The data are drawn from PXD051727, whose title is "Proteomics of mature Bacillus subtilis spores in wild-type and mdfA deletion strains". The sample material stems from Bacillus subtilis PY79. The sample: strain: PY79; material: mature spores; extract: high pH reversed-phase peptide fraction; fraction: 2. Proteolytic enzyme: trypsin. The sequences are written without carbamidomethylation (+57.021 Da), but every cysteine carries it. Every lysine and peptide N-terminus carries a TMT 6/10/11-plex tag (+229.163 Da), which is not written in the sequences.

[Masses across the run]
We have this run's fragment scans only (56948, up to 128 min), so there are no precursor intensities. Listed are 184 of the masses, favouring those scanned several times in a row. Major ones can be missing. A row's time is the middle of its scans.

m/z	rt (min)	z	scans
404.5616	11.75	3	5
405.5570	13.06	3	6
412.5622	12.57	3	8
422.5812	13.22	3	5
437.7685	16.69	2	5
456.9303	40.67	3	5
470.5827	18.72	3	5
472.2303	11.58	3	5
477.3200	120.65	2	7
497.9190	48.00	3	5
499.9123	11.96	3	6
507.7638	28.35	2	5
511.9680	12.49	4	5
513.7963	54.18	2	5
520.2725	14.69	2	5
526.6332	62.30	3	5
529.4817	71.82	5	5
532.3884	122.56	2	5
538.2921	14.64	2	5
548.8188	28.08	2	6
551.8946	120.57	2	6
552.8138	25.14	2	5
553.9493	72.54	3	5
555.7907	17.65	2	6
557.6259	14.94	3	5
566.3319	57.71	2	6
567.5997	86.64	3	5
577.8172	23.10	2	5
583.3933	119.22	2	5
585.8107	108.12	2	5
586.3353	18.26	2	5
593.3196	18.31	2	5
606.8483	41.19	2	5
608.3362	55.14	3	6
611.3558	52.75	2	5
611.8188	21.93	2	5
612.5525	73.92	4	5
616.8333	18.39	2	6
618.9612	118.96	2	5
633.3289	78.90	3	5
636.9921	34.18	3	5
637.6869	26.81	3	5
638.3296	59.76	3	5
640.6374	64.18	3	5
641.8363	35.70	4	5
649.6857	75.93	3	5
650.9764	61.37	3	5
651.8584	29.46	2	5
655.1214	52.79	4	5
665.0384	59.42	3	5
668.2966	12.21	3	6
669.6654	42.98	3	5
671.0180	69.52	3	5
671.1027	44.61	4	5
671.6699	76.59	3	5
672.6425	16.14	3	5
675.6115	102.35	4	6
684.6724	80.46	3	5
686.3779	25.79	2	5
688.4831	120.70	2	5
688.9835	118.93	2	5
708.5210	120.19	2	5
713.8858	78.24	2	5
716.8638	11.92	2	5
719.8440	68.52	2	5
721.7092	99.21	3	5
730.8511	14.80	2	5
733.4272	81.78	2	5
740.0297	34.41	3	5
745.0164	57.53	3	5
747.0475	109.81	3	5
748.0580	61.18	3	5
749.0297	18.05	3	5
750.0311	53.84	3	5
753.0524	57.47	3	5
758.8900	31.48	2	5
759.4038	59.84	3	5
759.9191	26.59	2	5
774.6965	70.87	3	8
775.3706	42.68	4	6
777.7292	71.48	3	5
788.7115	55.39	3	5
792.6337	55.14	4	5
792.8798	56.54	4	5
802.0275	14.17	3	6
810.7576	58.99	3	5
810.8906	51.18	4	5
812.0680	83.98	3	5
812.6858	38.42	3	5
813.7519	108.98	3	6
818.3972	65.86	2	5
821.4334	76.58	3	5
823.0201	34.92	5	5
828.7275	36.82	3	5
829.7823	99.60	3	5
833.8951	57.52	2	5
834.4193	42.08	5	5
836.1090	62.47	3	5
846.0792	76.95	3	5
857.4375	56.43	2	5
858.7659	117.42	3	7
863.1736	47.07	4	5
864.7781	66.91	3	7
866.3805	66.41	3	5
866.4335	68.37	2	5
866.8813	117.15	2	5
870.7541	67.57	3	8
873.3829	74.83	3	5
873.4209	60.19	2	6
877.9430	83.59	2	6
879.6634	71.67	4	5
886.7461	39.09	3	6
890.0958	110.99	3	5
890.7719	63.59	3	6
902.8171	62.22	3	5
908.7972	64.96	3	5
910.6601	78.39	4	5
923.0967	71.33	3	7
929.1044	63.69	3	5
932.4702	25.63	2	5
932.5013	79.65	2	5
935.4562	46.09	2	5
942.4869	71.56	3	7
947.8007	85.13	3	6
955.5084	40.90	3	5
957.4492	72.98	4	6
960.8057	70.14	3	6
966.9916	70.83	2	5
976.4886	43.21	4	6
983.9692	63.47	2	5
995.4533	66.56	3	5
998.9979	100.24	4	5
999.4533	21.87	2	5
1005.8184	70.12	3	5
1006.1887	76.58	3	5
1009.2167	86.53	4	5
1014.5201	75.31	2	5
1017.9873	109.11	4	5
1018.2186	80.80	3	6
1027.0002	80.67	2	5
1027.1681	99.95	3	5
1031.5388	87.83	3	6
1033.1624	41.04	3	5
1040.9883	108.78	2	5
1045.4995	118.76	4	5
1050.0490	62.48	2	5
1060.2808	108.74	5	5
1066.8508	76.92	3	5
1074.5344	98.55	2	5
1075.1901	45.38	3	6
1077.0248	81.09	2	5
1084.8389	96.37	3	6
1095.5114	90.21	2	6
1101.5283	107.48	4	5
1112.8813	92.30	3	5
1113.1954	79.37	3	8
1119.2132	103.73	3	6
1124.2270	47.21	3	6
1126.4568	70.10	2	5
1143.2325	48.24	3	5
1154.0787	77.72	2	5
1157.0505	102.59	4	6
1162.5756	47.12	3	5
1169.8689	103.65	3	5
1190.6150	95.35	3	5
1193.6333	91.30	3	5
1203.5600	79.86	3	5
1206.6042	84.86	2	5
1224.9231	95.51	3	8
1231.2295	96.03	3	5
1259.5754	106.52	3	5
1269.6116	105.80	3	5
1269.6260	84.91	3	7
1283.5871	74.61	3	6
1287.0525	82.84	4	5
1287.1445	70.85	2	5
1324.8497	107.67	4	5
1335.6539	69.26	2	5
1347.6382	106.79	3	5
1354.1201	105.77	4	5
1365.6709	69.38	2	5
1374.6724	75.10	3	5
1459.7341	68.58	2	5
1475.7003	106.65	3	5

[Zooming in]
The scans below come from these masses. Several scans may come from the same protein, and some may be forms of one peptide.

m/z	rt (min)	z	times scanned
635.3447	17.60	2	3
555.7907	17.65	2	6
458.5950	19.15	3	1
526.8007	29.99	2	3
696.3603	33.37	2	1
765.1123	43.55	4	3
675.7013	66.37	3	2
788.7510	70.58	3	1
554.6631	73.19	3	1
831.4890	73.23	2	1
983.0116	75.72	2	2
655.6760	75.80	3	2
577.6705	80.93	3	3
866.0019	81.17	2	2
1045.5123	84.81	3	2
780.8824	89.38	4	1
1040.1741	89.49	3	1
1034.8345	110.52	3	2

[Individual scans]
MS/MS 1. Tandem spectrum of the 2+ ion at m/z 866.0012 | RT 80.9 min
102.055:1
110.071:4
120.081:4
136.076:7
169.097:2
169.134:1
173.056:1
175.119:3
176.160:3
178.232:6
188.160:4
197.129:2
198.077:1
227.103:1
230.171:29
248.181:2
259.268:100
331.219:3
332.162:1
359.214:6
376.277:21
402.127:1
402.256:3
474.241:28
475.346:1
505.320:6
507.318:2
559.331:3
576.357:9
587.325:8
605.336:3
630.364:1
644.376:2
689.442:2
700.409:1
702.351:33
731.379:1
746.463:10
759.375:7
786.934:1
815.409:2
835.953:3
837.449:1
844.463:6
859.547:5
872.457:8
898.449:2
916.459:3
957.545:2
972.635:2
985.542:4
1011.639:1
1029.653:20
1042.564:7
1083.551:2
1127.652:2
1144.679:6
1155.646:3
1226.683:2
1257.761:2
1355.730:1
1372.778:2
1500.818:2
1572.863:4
Best candidate: EDLN(deam)GLLGLAEK, 99%
Ion assignments:
  376.277 y1
  505.320 y2
  576.357 y3
  689.442 y4
  746.463 y5
  859.547 y6
  972.635 y7
  1029.653 y8
  1144.679 y9
  1257.761 y10
  359.214 b1
  474.241 b2
  587.325 b3
  702.351 b4
  759.375 b5
  872.457 b6
  985.542 b7
  1042.564 b8
  1155.646 b9
  1226.683 b10
  1355.730 b11
  1011.639 y8-H2O
  1127.652 y9-NH3
  331.219 a1
  559.331 a3
  731.379 a5
  844.463 a6
  957.545 a7
  173.056 internal N(deam)G
  102.055 immonium E
  230.171 whole tag

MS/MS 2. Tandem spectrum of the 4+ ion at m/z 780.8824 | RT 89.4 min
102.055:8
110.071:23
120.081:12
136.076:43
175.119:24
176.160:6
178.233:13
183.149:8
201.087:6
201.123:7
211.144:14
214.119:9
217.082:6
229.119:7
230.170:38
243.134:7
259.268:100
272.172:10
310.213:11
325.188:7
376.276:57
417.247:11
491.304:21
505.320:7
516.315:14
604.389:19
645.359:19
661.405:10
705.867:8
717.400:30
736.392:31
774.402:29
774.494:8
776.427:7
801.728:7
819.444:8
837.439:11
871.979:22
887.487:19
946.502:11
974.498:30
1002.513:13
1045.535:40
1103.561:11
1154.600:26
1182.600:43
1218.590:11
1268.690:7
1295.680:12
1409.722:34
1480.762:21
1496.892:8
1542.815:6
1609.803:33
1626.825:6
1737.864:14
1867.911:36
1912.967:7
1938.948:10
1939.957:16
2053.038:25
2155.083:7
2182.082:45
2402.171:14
Best candidate: MLFDTHAHLNAEQYDTDLEEVIER selected as M+2, 99%
Ion assignments:
  175.119 y1
  417.247 y3
  516.315 y4
  645.359 y5
  774.402 y6
  887.487 y7
  1002.513 y8
  1103.561 y9
  1218.590 y10
  736.392 b4
  837.439 b5
  974.498 b6
  1045.535 b7
  1182.600 b8
  1295.680 b9
  1409.722 b10
  1480.762 b11
  1609.803 b12
  1737.864 b13
  946.502 a6
  1154.600 a8
  201.087 internal AE
  201.123 internal DL-CO
  217.082 internal DT
  229.119 internal DL
  243.134 internal LE
  102.055 immonium E
  110.071 immonium H
  120.081 immonium F
  136.076 immonium Y
  230.170 whole tag

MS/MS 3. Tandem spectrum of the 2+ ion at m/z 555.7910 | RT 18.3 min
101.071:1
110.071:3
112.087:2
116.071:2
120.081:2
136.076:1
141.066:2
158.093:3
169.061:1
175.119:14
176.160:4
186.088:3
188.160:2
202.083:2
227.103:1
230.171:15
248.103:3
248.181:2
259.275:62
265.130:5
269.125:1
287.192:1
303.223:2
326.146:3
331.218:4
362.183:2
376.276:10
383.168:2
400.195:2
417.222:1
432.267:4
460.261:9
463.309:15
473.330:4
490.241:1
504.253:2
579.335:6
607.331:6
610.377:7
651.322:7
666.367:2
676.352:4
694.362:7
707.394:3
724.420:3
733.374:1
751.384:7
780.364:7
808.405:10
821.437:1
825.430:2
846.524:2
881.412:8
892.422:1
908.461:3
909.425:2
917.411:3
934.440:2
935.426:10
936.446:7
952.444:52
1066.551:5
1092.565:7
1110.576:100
Best candidate: TEFSGGQR, 99%
Ion assignments:
  175.119 y1
  417.222 y4
  504.253 y5
  651.322 y6
  780.364 y7
  331.218 b1
  460.261 b2
  607.331 b3
  694.362 b4
  751.384 b5
  808.405 b6
  158.093 y1-NH3
  400.195 y4-NH3
  676.352 b4-H2O
  733.374 b5-H2O
  303.223 a1
  432.267 a2
  579.335 a3
  666.367 a4
  1110.576 precursor
  202.083 internal SGG
  101.071 immonium Q
  112.087 immonium R-NH3
  120.081 immonium F
  230.171 whole tag

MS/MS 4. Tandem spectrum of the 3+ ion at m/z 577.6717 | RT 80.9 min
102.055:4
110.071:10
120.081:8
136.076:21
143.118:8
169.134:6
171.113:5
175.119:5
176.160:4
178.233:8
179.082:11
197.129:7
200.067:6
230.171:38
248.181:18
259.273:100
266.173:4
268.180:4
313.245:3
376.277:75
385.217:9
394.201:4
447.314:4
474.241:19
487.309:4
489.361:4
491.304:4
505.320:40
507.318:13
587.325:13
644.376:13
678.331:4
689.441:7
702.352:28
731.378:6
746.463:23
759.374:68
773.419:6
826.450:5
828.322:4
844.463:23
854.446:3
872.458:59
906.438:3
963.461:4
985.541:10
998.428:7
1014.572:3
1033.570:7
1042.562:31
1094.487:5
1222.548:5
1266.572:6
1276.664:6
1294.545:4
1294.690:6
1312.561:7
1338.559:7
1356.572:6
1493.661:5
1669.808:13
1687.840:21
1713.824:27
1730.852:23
Same neutral mass as scan 1, at another charge and at about the same time. Shared peaks include scan 1's b5, b6, b7, b8, y1, y2, y4 and y5.
Best candidate: EDLN(deam)GLLGLAEK, 99%
Ion assignments:
  376.277 y1
  505.320 y2
  689.441 y4
  746.463 y5
  474.241 b2
  587.325 b3
  702.352 b4
  759.374 b5
  872.458 b6
  985.541 b7
  1042.562 b8
  487.309 y2-H2O
  854.446 b6-H2O
  731.378 a5
  844.463 a6
  1014.572 a8
  143.118 internal GL-CO
  171.113 internal GL
  102.055 immonium E
  230.171 whole tag

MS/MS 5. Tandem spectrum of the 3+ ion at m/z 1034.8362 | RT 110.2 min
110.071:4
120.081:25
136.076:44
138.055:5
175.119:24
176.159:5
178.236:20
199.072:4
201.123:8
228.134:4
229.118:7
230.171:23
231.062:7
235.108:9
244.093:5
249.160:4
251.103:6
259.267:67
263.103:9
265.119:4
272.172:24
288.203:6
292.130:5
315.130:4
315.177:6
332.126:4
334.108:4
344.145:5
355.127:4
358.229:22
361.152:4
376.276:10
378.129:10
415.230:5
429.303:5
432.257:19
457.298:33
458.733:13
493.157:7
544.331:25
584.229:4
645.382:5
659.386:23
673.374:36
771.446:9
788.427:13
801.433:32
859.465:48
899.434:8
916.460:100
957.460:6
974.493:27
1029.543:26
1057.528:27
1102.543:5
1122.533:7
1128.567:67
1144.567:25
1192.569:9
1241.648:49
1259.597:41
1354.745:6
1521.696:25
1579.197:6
Best candidate: QVSEQDLDDFDYIIAM(ox)DAENIGSLR, 99%
Ion assignments:
  175.119 y1
  288.203 y2
  432.257 y4
  659.386 y6
  788.427 y7
  859.465 y8
  974.493 y9
  1192.569 y11
  358.229 b1
  457.298 b2
  544.331 b3
  673.374 b4
  801.433 b5
  916.460 b6
  1029.543 b7
  1144.567 b8
  1259.597 b9
  1521.696 b11
  415.230 y4-NH3
  957.460 y9-NH3
  1057.528 y10-CH4SO
  1128.567 y11-CH4SO
  1241.648 y12-CH4SO
  899.434 b6-NH3
  429.303 a2
  645.382 a4
  201.123 internal SL
  228.134 internal NI
  229.118 internal DL
  231.062 internal DD
  235.108 internal DF-CO
  244.093 internal QD
  263.103 internal DF
  315.130 internal AEN
  334.108 internal AM(ox)D
  344.145 internal DLD
  378.129 internal DDF
  493.157 internal DDFD
  120.081 immonium F
  136.076 immonium Y
  230.171 whole tag

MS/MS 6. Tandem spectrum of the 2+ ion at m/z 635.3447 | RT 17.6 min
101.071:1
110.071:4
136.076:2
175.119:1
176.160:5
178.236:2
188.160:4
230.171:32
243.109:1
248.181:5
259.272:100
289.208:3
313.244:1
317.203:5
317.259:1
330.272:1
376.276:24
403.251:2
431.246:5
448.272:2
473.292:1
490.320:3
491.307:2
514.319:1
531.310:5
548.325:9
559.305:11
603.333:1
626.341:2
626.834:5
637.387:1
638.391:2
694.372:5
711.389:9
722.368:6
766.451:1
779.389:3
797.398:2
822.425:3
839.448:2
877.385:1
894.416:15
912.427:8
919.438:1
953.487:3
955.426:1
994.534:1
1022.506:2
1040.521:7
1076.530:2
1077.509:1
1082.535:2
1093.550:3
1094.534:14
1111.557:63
Best candidate: SNQYGDK, 99%
Ion assignments:
  376.276 y1
  491.307 y2
  548.325 y3
  711.389 y4
  839.448 y5
  953.487 y6
  317.203 b1
  431.246 b2
  559.305 b3
  722.368 b4
  779.389 b5
  894.416 b6
  473.292 y2-H2O
  822.425 y5-NH3
  877.385 b6-NH3
  289.208 a1
  403.251 a2
  531.310 a3
  694.372 a4
  626.341 precursor-H2O++
  626.834 precursor-NH3++
  101.071 immonium Q
  136.076 immonium Y
  230.171 whole tag

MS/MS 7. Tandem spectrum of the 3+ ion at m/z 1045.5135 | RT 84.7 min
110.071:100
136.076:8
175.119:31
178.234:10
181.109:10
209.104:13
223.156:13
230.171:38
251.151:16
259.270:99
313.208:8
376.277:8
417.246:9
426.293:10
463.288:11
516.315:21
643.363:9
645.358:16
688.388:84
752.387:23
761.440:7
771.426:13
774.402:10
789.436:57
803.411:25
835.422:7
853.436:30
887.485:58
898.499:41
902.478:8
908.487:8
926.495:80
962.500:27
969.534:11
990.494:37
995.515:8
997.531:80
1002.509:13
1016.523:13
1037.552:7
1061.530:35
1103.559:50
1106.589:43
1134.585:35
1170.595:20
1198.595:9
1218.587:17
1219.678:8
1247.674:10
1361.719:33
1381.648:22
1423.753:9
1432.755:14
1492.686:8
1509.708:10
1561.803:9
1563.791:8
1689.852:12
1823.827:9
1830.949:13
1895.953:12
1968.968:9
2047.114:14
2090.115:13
Best candidate: M(ox)LFDTHAHLNAEQYDTDLEEVIER, 90%
Ion assignments:
  175.119 y1
  417.246 y3
  516.315 y4
  645.358 y5
  774.402 y6
  887.485 y7
  1002.509 y8
  1103.559 y9
  1218.587 y10
  1381.648 y11
  1509.708 y12
  1823.827 y15
  752.387 b4
  853.436 b5
  990.494 b6
  1061.530 b7
  1198.595 b8
  1492.686 y12-NH3
  426.293 b2-CH4SO
  688.388 b4-CH4SO
  789.436 b5-CH4SO
  835.422 b5-H2O
  926.495 b6-CH4SO
  997.531 b7-CH4SO
  1134.585 b8-CH4SO
  1247.674 b9-CH4SO
  1361.719 b10-CH4SO
  1432.755 b11-CH4SO
  1561.803 b12-CH4SO
  1689.852 b13-CH4SO
  962.500 a6
  1170.595 a8
  110.071 immonium H
  136.076 immonium Y
  230.171 whole tag

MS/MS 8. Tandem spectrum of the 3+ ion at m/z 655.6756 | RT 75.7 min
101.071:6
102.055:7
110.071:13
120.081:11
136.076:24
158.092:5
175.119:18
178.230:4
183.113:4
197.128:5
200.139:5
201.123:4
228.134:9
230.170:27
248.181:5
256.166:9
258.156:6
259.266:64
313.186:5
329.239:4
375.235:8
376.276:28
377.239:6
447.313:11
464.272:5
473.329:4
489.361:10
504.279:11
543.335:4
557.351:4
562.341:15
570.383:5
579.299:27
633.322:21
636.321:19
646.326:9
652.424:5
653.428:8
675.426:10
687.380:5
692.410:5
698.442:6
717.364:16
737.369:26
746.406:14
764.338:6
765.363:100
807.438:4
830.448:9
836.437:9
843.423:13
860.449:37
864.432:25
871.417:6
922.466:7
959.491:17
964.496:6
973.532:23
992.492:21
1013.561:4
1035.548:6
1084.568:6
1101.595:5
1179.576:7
Best candidate: FSDGEVQINIEESIR, 99%
Ion assignments:
  175.119 y1
  375.235 y3
  504.279 y4
  633.322 y5
  746.406 y6
  860.449 y7
  973.532 y8
  1101.595 y9
  377.239 b1
  464.272 b2
  579.299 b3
  636.321 b4
  765.363 b5
  864.432 b6
  992.492 b7
  158.092 y1-NH3
  843.423 y7-NH3
  1084.568 y9-NH3
  737.369 a5
  836.437 a6
  964.496 a7
  183.113 internal SI-H2O
  200.139 internal VQ-CO
  201.123 internal SI
  228.134 internal VQ
  101.071 immonium Q
  102.055 immonium E
  120.081 immonium F
  230.170 whole tag

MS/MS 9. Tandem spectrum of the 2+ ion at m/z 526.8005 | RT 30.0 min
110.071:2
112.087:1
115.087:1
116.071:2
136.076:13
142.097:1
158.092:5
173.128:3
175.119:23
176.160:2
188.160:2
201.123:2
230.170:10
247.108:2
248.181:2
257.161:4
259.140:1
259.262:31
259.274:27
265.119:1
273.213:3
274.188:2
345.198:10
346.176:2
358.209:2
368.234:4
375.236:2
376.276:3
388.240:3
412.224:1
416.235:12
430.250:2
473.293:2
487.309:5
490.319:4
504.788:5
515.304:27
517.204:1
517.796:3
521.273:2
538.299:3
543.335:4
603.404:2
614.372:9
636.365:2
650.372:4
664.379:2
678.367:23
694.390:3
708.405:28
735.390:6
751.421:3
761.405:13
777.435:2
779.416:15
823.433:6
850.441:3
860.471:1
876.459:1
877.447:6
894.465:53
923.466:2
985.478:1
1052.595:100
Best candidate: DAVYTVR, 99%
Ion assignments:
  175.119 y1
  274.188 y2
  375.236 y3
  538.299 y4
  708.405 y6
  345.198 b1
  416.235 b2
  515.304 b3
  678.367 b4
  779.416 b5
  158.092 y1-NH3
  257.161 y2-NH3
  358.209 y3-NH3
  521.273 y4-NH3
  761.405 b5-H2O
  860.471 b6-H2O
  388.240 a2
  487.309 a3
  650.372 a4
  751.421 a5
  517.796 precursor-H2O++
  1052.595 precursor
  112.087 immonium R-NH3
  136.076 immonium Y
  230.170 whole tag
Looks chimeric with: EALAYTR [z=2] - b2 430.250, b3 543.335, b4 614.372, y6 694.390, b5 777.435

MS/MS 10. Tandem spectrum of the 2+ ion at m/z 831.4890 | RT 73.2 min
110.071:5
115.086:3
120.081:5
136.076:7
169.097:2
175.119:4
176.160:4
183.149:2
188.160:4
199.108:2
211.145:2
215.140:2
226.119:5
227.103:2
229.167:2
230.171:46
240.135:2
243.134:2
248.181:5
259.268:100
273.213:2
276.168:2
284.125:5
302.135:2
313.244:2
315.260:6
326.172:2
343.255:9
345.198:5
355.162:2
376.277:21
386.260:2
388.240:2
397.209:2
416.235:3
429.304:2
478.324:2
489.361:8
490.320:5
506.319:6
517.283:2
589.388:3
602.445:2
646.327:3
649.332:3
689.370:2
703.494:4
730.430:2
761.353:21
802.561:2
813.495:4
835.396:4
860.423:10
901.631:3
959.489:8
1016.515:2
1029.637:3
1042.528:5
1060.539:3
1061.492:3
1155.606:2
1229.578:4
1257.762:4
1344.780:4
Best candidate: DATEDVVTILK, 99%
Ion assignments:
  376.277 y1
  489.361 y2
  602.445 y3
  703.494 y4
  802.561 y5
  901.631 y6
  345.198 b1
  416.235 b2
  517.283 b3
  646.327 b4
  761.353 b5
  860.423 b6
  959.489 b7
  1060.539 b8
  1042.528 b8-H2O
  1155.606 b9-H2O
  388.240 a2
  284.125 internal ATE-H2O
  302.135 internal ATE
  230.171 whole tag

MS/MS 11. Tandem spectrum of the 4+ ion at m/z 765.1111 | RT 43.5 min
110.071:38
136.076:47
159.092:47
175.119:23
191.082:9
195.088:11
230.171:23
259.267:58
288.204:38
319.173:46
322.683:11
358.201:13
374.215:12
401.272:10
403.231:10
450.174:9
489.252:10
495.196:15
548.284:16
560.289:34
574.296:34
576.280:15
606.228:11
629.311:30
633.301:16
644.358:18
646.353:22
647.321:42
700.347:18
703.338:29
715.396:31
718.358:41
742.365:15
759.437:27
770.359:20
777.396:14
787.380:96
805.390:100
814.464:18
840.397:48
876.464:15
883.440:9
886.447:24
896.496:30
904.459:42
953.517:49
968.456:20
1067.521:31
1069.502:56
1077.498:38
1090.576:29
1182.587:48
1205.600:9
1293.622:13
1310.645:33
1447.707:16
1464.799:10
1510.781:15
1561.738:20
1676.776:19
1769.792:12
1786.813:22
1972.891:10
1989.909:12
Best candidate: DSGASASVYWQDGGHQLTQHEAEQAR, 99%
Ion assignments:
  175.119 y1
  374.215 y3
  574.296 y5
  703.338 y6
  840.397 y7
  968.456 y8
  1069.502 y9
  1182.587 y10
  1310.645 y11
  1447.707 y12
  1561.738 y14
  1676.776 y15
  1077.498 y18++
  489.252 b3
  560.289 b4
  647.321 b5
  718.358 b6
  805.390 b7
  904.459 b8
  1067.521 b9
  1293.622 y11-NH3
  1786.813 y16-H2O
  1972.891 y17-H2O
  629.311 b5-H2O
  700.347 b6-H2O
  787.380 b7-H2O
  886.447 b8-H2O
  777.396 a7
  876.464 a8
  195.088 internal GH
  110.071 immonium H
  136.076 immonium Y
  159.092 immonium W
  230.171 whole tag

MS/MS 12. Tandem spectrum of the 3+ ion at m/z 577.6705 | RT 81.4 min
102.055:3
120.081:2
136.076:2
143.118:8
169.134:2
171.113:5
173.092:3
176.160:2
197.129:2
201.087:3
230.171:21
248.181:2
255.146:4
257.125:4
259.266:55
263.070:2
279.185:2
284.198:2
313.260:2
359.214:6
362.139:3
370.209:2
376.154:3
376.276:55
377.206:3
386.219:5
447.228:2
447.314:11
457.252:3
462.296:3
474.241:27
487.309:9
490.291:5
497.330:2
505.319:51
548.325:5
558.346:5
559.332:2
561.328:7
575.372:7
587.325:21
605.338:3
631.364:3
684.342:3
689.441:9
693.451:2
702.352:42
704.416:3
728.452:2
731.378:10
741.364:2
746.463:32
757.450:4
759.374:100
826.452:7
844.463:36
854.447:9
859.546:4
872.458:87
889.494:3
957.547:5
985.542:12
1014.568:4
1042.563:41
The same neutral mass as scan 1, in a different charge state. The peaks in common include that scan's b6, b7, b8, y1, y2, y4, y5 and y6.
Best candidate: EDLN(deam)GLLGLAEK, 99%
Ion assignments:
  376.276 y1
  505.319 y2
  689.441 y4
  746.463 y5
  859.546 y6
  359.214 b1
  474.241 b2
  587.325 b3
  702.352 b4
  759.374 b5
  872.458 b6
  985.542 b7
  1042.563 b8
  487.309 y2-H2O
  558.346 y3-H2O
  728.452 y5-H2O
  684.342 b4-H2O
  741.364 b5-H2O
  854.447 b6-H2O
  559.332 a3
  731.378 a5
  844.463 a6
  957.547 a7
  1014.568 a8
  143.118 internal GL-CO
  171.113 internal GL
  173.092 internal AE-CO
  201.087 internal AE
  284.198 internal GLL
  102.055 immonium E
  230.171 whole tag

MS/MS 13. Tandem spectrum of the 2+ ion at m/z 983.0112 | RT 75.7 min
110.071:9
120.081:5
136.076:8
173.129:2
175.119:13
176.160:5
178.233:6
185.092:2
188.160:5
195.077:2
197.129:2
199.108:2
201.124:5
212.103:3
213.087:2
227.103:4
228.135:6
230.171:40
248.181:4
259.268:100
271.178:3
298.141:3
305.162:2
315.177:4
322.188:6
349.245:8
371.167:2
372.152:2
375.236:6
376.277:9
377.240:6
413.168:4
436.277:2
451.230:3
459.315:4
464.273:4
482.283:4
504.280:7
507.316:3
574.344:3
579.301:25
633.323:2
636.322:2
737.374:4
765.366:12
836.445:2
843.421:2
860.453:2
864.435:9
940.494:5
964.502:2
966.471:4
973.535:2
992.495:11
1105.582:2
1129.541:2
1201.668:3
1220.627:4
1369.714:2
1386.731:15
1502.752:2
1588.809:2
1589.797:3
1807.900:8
The same neutral mass as scan 8, in a different charge state and at about the same time. Shared peaks include that scan's b6, b7, y1, y3, y4, y5, y7 and y8.
Best candidate: FSDGEVQINIEESIR, 99%
Ion assignments:
  175.119 y1
  375.236 y3
  504.280 y4
  633.323 y5
  860.453 y7
  973.535 y8
  1386.731 y12
  377.240 b1
  464.273 b2
  579.301 b3
  636.322 b4
  765.366 b5
  864.435 b6
  992.495 b7
  1105.582 b8
  271.178 y2-NH3
  843.421 y7-NH3
  1369.714 y12-NH3
  349.245 a1
  436.277 a2
  737.374 a5
  836.445 a6
  964.502 a7
  120.081 immonium F
  230.171 whole tag

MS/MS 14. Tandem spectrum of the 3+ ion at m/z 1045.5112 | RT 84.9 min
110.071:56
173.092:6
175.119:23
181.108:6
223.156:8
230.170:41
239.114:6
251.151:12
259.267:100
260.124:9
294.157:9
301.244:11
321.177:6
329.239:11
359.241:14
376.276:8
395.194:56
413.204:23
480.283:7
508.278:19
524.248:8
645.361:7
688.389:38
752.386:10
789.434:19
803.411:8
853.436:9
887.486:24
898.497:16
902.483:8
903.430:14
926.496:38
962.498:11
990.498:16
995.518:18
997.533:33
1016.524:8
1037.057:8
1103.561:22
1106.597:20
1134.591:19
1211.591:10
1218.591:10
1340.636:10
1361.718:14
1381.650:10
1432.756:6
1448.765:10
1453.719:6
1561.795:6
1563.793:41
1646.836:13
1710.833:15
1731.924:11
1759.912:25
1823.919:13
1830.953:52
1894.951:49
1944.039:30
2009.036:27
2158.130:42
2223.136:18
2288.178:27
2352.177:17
Same precursor as scan 7 and at about the same time. Recurring here: that scan's b5, b6, y1, y5, y7, y9, y10 and y11.
Best candidate: M(ox)LFDTHAHLNAEQYDTDLEEVIER, 90%
Ion assignments:
  175.119 y1
  645.361 y5
  887.486 y7
  1103.561 y9
  1218.591 y10
  1381.650 y11
  752.386 b4
  853.436 b5
  990.498 b6
  688.389 b4-CH4SO
  789.434 b5-CH4SO
  926.496 b6-CH4SO
  997.533 b7-CH4SO
  1134.591 b8-CH4SO
  1361.718 b10-CH4SO
  1432.756 b11-CH4SO
  1561.795 b12-CH4SO
  962.498 a6
  110.071 immonium H
  230.170 whole tag

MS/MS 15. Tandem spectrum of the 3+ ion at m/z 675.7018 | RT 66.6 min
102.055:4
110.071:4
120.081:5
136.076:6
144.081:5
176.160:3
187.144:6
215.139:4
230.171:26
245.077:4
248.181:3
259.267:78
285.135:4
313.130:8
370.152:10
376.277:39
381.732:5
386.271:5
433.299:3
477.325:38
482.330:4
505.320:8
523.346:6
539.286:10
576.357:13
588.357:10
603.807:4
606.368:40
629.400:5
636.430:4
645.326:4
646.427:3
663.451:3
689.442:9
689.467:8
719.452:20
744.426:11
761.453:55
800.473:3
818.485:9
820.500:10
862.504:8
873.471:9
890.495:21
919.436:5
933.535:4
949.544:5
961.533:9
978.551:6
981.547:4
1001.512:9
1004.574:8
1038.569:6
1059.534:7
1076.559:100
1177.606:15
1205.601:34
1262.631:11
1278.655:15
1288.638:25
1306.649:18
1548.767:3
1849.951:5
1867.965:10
Best candidate: RLFDEADETLETK, 99%
Ion assignments:
  376.277 y1
  477.325 y2
  606.368 y3
  719.452 y4
  820.500 y5
  949.544 y6
  386.271 b1
  646.427 b3
  761.453 b4
  890.495 b5
  961.533 b6
  1076.559 b7
  1205.601 b8
  1306.649 b9
  1548.767 b11
  588.357 y3-H2O
  482.330 b2-NH3
  629.400 b3-NH3
  744.426 b4-NH3
  873.471 b5-NH3
  1059.534 b7-NH3
  1288.638 b9-H2O
  862.504 a5
  933.535 a6
  1177.606 a8
  1278.655 a9
  187.144 internal TL-CO
  215.139 internal TL
  245.077 internal DE
  102.055 immonium E
  120.081 immonium F
  230.171 whole tag

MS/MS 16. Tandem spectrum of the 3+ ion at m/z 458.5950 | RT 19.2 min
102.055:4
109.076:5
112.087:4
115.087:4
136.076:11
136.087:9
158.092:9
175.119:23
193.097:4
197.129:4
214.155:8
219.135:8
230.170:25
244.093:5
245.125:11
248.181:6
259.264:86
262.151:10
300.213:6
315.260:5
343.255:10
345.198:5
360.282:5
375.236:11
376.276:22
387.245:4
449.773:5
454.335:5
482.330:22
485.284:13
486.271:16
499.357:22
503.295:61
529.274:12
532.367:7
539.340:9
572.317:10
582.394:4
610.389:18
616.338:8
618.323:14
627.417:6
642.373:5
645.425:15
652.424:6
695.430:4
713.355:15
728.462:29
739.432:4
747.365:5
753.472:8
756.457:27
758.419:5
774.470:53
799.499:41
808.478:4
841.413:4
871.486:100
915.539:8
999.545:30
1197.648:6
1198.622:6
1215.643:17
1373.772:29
Best candidate: LRQEN(deam)QISR, 99%
Ion assignments:
  175.119 y1
  262.151 y2
  375.236 y3
  503.295 y4
  618.323 y5
  747.365 y6
  343.255 b1
  499.357 b2
  627.417 b3
  756.457 b4
  871.486 b5
  999.545 b6
  158.092 y1-NH3
  245.125 y2-NH3
  485.284 y4-H2O
  486.271 y4-NH3
  482.330 b2-NH3
  610.389 b3-NH3
  739.432 b4-NH3
  315.260 a1
  728.462 a4
  1373.772 precursor
  244.093 internal N(deam)Q
  102.055 immonium E
  112.087 immonium R-NH3
  230.170 whole tag

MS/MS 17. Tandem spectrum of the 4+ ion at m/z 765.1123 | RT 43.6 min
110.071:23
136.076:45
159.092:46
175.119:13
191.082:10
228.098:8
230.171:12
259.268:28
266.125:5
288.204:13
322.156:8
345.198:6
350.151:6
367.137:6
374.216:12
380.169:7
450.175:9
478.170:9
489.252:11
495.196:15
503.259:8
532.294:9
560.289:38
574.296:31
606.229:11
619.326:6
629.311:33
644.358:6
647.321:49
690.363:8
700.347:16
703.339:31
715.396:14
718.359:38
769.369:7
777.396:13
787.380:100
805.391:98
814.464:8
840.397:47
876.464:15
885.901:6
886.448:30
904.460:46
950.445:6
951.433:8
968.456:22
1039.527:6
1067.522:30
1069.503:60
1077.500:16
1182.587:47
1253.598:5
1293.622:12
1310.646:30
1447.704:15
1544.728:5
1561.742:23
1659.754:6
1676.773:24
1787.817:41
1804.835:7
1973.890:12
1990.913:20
Same precursor as scan 11 and at about the same time. Recurring here: scan 11's y8, y9, y10, y11, y12, y14, y15 and y18++.
Best candidate: DSGASASVYWQDGGHQLTQHEAEQAR, 99%
Ion assignments:
  175.119 y1
  374.216 y3
  503.259 y4
  574.296 y5
  703.339 y6
  840.397 y7
  968.456 y8
  1069.503 y9
  1182.587 y10
  1310.646 y11
  1447.704 y12
  1561.742 y14
  1676.773 y15
  1804.835 y16
  1990.913 y17
  1077.500 y18++
  345.198 b1
  489.252 b3
  560.289 b4
  647.321 b5
  718.359 b6
  805.391 b7
  904.460 b8
  1067.522 b9
  1253.598 b10
  950.445 y8-H2O
  951.433 y8-NH3
  1293.622 y11-NH3
  1544.728 y14-NH3
  1659.754 y15-NH3
  1787.817 y16-NH3
  1973.890 y17-NH3
  629.311 b5-H2O
  700.347 b6-H2O
  787.380 b7-H2O
  886.448 b8-H2O
  532.294 a4
  619.326 a5
  690.363 a6
  777.396 a7
  876.464 a8
  1039.527 a9
  266.125 internal HQ
  322.156 internal YW-CO
  350.151 internal YW
  367.137 internal DGGH
  380.169 internal GGHQ
  110.071 immonium H
  136.076 immonium Y
  159.092 immonium W
  230.171 whole tag

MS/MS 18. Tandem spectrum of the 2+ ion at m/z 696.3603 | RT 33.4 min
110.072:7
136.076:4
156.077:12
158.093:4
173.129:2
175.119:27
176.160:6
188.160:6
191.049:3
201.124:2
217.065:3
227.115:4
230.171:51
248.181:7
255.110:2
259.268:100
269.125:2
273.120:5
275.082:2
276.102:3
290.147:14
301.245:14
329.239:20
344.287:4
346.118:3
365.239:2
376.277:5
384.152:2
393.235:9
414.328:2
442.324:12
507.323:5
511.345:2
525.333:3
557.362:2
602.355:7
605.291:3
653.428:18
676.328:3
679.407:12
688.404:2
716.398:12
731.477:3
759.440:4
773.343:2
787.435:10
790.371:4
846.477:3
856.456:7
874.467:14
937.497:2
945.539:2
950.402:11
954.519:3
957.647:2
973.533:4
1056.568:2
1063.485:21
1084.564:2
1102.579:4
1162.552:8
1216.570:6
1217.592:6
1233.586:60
Best candidate: VICNASVEDR, 99%
Ion assignments:
  175.119 y1
  290.147 y2
  605.291 y5
  676.328 y6
  790.371 y7
  950.402 y8
  1063.485 y9
  329.239 b1
  442.324 b2
  602.355 b3
  716.398 b4
  787.435 b5
  874.467 b6
  973.533 b7
  1102.579 b8
  158.093 y1-NH3
  273.120 y2-NH3
  773.343 y7-NH3
  856.456 b6-H2O
  1084.564 b8-H2O
  301.245 a1
  414.328 a2
  688.404 a4
  759.440 a5
  846.477 a6
  945.539 a7
  346.118 internal CNA
  230.171 whole tag

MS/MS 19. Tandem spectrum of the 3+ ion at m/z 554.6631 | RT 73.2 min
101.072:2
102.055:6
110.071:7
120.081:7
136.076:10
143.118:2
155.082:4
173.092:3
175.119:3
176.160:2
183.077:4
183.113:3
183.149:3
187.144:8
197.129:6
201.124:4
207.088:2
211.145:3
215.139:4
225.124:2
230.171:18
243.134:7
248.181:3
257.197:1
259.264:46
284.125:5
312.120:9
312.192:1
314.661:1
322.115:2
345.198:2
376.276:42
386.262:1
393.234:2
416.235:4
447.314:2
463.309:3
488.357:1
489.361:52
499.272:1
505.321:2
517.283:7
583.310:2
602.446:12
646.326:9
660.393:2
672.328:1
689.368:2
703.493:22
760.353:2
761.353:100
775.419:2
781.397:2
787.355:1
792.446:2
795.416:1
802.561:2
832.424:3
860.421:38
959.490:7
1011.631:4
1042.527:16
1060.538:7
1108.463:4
Same neutral mass as scan 10, at another charge and at about the same time. The peaks in common include that scan's b6, b7, b8, y1, y2, y3, y4 and y5.
Best candidate: DATEDVVTILK, 99%
Ion assignments:
  376.276 y1
  489.361 y2
  602.446 y3
  703.493 y4
  802.561 y5
  345.198 b1
  416.235 b2
  517.283 b3
  646.326 b4
  761.353 b5
  860.421 b6
  959.490 b7
  1060.538 b8
  499.272 b3-H2O
  1042.527 b8-H2O
  832.424 a6
  155.082 internal AT-H2O
  173.092 internal AT
  183.113 internal VT-H2O
  187.144 internal TI-CO
  197.129 internal TI-H2O
  201.124 internal VT
  215.139 internal TI
  102.055 immonium E
  230.171 whole tag

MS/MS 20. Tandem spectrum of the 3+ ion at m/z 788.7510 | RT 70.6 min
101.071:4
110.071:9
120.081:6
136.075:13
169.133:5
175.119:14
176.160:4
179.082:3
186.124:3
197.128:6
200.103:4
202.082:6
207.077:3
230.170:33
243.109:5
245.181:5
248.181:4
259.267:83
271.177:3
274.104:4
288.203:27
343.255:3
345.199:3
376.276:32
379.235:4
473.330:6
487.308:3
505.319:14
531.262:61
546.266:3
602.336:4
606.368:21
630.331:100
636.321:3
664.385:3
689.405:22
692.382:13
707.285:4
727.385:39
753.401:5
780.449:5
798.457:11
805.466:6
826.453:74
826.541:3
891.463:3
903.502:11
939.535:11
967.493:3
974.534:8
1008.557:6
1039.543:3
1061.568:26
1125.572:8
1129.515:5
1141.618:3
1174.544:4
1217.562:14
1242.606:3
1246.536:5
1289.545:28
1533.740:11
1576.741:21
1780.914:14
Best candidate: DADVPVISNVSADVM(ox)TEK, 99%
Ion assignments:
  376.276 y1
  505.319 y2
  606.368 y3
  753.401 y4
  967.493 y6
  1125.572 y8
  345.199 b1
  531.262 b3
  630.331 b4
  727.385 b5
  826.453 b6
  939.535 b7
  487.308 y2-H2O
  689.405 y4-CH4SO
  903.502 y6-CH4SO
  974.534 y7-CH4SO
  1061.568 y8-CH4SO
  1008.557 b8-H2O
  602.336 a4
  798.457 a6
  169.133 internal VP-CO
  197.128 internal VP
  202.082 internal SN
  274.104 internal SAD
  230.170 whole tag
Looks chimeric with: IYGEIVGYGSTGDAYHITAPAQDGEGGAR [z=4] - y1 175.119, y6 546.266, b4 692.382, b5 805.466, y13 1242.606

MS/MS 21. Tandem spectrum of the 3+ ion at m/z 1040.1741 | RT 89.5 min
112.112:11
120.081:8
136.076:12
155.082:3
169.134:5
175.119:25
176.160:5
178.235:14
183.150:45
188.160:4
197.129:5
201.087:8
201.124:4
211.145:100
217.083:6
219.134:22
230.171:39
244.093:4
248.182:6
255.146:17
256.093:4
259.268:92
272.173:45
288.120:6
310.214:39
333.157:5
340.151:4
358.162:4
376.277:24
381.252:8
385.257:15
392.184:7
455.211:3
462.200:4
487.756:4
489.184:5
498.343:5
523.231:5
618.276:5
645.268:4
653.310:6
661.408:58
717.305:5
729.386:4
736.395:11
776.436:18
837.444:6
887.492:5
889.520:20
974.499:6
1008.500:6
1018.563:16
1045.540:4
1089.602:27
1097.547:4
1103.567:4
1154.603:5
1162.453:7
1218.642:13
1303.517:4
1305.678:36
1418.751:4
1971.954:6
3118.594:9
Relative to scan 14, this peptide measures about 16.01 Da lighter. Recurring here: that scan's y1, y7 and y9. Shifted by that mass: that scan's b5 to 837.444, b6 to 974.499.
Best candidate: MLFDTHAHLNAEQYDTDLEEVIER, 90%
Ion assignments:
  175.119 y1
  887.492 y7
  1103.567 y9
  736.395 b4
  837.444 b5
  974.499 b6
  487.756 b6++
  1045.540 b7
  120.081 immonium F
  136.076 immonium Y
  230.171 whole tag

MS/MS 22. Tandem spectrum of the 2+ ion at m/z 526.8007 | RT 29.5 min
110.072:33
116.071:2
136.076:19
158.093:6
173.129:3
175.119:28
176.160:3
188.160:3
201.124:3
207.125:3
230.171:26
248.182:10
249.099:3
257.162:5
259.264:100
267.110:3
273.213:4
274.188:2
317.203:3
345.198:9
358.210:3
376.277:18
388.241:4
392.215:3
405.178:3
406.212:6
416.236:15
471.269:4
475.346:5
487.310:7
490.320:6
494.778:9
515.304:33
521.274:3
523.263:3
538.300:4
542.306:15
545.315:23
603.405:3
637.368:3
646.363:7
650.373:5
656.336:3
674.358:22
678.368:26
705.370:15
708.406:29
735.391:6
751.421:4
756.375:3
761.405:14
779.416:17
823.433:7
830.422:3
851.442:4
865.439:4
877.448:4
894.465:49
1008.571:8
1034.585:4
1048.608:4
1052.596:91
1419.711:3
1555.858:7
The same precursor as scan 9 and at about the same time. Recurring here: that scan's b2, b3, b4, b5, y1, y2, y4 and y6.
Best candidate: DAVYTVR, 99%
Ion assignments:
  175.119 y1
  274.188 y2
  538.300 y4
  637.368 y5
  708.406 y6
  345.198 b1
  416.236 b2
  515.304 b3
  678.368 b4
  779.416 b5
  158.093 y1-NH3
  257.162 y2-NH3
  358.210 y3-NH3
  521.274 y4-NH3
  761.405 b5-H2O
  317.203 a1
  388.241 a2
  487.310 a3
  650.373 a4
  751.421 a5
  1052.596 precursor
  136.076 immonium Y
  230.171 whole tag

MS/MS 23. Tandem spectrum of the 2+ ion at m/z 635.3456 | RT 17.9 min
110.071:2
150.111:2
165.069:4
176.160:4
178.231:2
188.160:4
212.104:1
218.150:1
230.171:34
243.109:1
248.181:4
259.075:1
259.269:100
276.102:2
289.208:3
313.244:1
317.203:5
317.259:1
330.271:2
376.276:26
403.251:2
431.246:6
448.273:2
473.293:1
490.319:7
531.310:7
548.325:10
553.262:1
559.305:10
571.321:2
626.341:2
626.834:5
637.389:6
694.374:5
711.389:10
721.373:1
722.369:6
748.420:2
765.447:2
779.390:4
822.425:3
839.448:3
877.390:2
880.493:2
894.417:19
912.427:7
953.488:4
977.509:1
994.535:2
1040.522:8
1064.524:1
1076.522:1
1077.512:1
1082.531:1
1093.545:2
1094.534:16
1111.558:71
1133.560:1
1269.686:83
Same precursor as scan 6 and at about the same time. Recurring here: that scan's b4, b5, b6, y1, y3, y4, y5 and y6.
Best candidate: SNQYGDK, 99%
Ion assignments:
  376.276 y1
  548.325 y3
  711.389 y4
  839.448 y5
  953.488 y6
  317.203 b1
  431.246 b2
  559.305 b3
  722.369 b4
  779.390 b5
  894.417 b6
  473.293 y2-H2O
  822.425 y5-NH3
  877.390 b6-NH3
  289.208 a1
  403.251 a2
  531.310 a3
  694.374 a4
  626.341 precursor-H2O++
  626.834 precursor-NH3++
  1269.686 precursor
  230.171 whole tag

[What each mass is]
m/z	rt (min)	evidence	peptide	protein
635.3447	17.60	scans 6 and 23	SNQYGDK	prs
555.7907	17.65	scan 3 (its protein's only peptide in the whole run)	TEFSGGQR	argB (rests on one peptide)
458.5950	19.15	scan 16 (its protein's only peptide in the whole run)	LRQEN(deam)QISR	ylbJ (rests on one peptide)
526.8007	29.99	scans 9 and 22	DAVYTVR	fabD
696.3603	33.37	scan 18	VICNASVEDR	rph
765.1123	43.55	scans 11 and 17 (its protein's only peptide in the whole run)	DSGASASVYWQDGGHQLTQHEAEQAR	mhqD (rests on one peptide)
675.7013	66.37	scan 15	RLFDEADETLETK	fabD
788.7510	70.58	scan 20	DADVPVISNVSADVM(ox)TEK	fabD
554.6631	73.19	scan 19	DATEDVVTILK	yabD
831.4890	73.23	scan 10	DATEDVVTILK	yabD
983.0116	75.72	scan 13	FSDGEVQINIEESIR	prs
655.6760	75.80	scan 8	FSDGEVQINIEESIR	prs
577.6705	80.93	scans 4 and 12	EDLN(deam)GLLGLAEK	rph
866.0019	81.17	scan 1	EDLN(deam)GLLGLAEK	rph
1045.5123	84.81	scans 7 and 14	M(ox)LFDTHAHLNAEQYDTDLEEVIER	yabD
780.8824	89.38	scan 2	MLFDTHAHLNAEQYDTDLEEVIER selected as M+2	yabD
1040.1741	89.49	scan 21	MLFDTHAHLNAEQYDTDLEEVIER	yabD
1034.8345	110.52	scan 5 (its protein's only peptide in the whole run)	QVSEQDLDDFDYIIAM(ox)DAENIGSLR	yfkJ (rests on one peptide)

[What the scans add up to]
- Scans 1, 4, 12 and 18: 2 peptides of Ribonuclease PH (rph, P28619). These scans cover residues 37-46 and 213-224 of its 245 residues.
- Scans 2, 7, 10, 14, 19 and 21: 2 peptides of Uncharacterized metal-dependent hydrolase YabD (yabD, P37545). These scans cover residues 1-24 and 131-141 of its 255 residues.
- Scans 6, 8, 13 and 23: 2 peptides of Ribose-phosphate pyrophosphokinase (prs, P14193). These scans cover residues 2-8 and 41-55 of its 317 residues.
- Scans 9, 15, 20 and 22: 3 peptides of Malonyl CoA-acyl carrier protein transacylase (fabD, P71019). These scans cover residues 31-43, 108-114 and 223-240 of its 317 residues.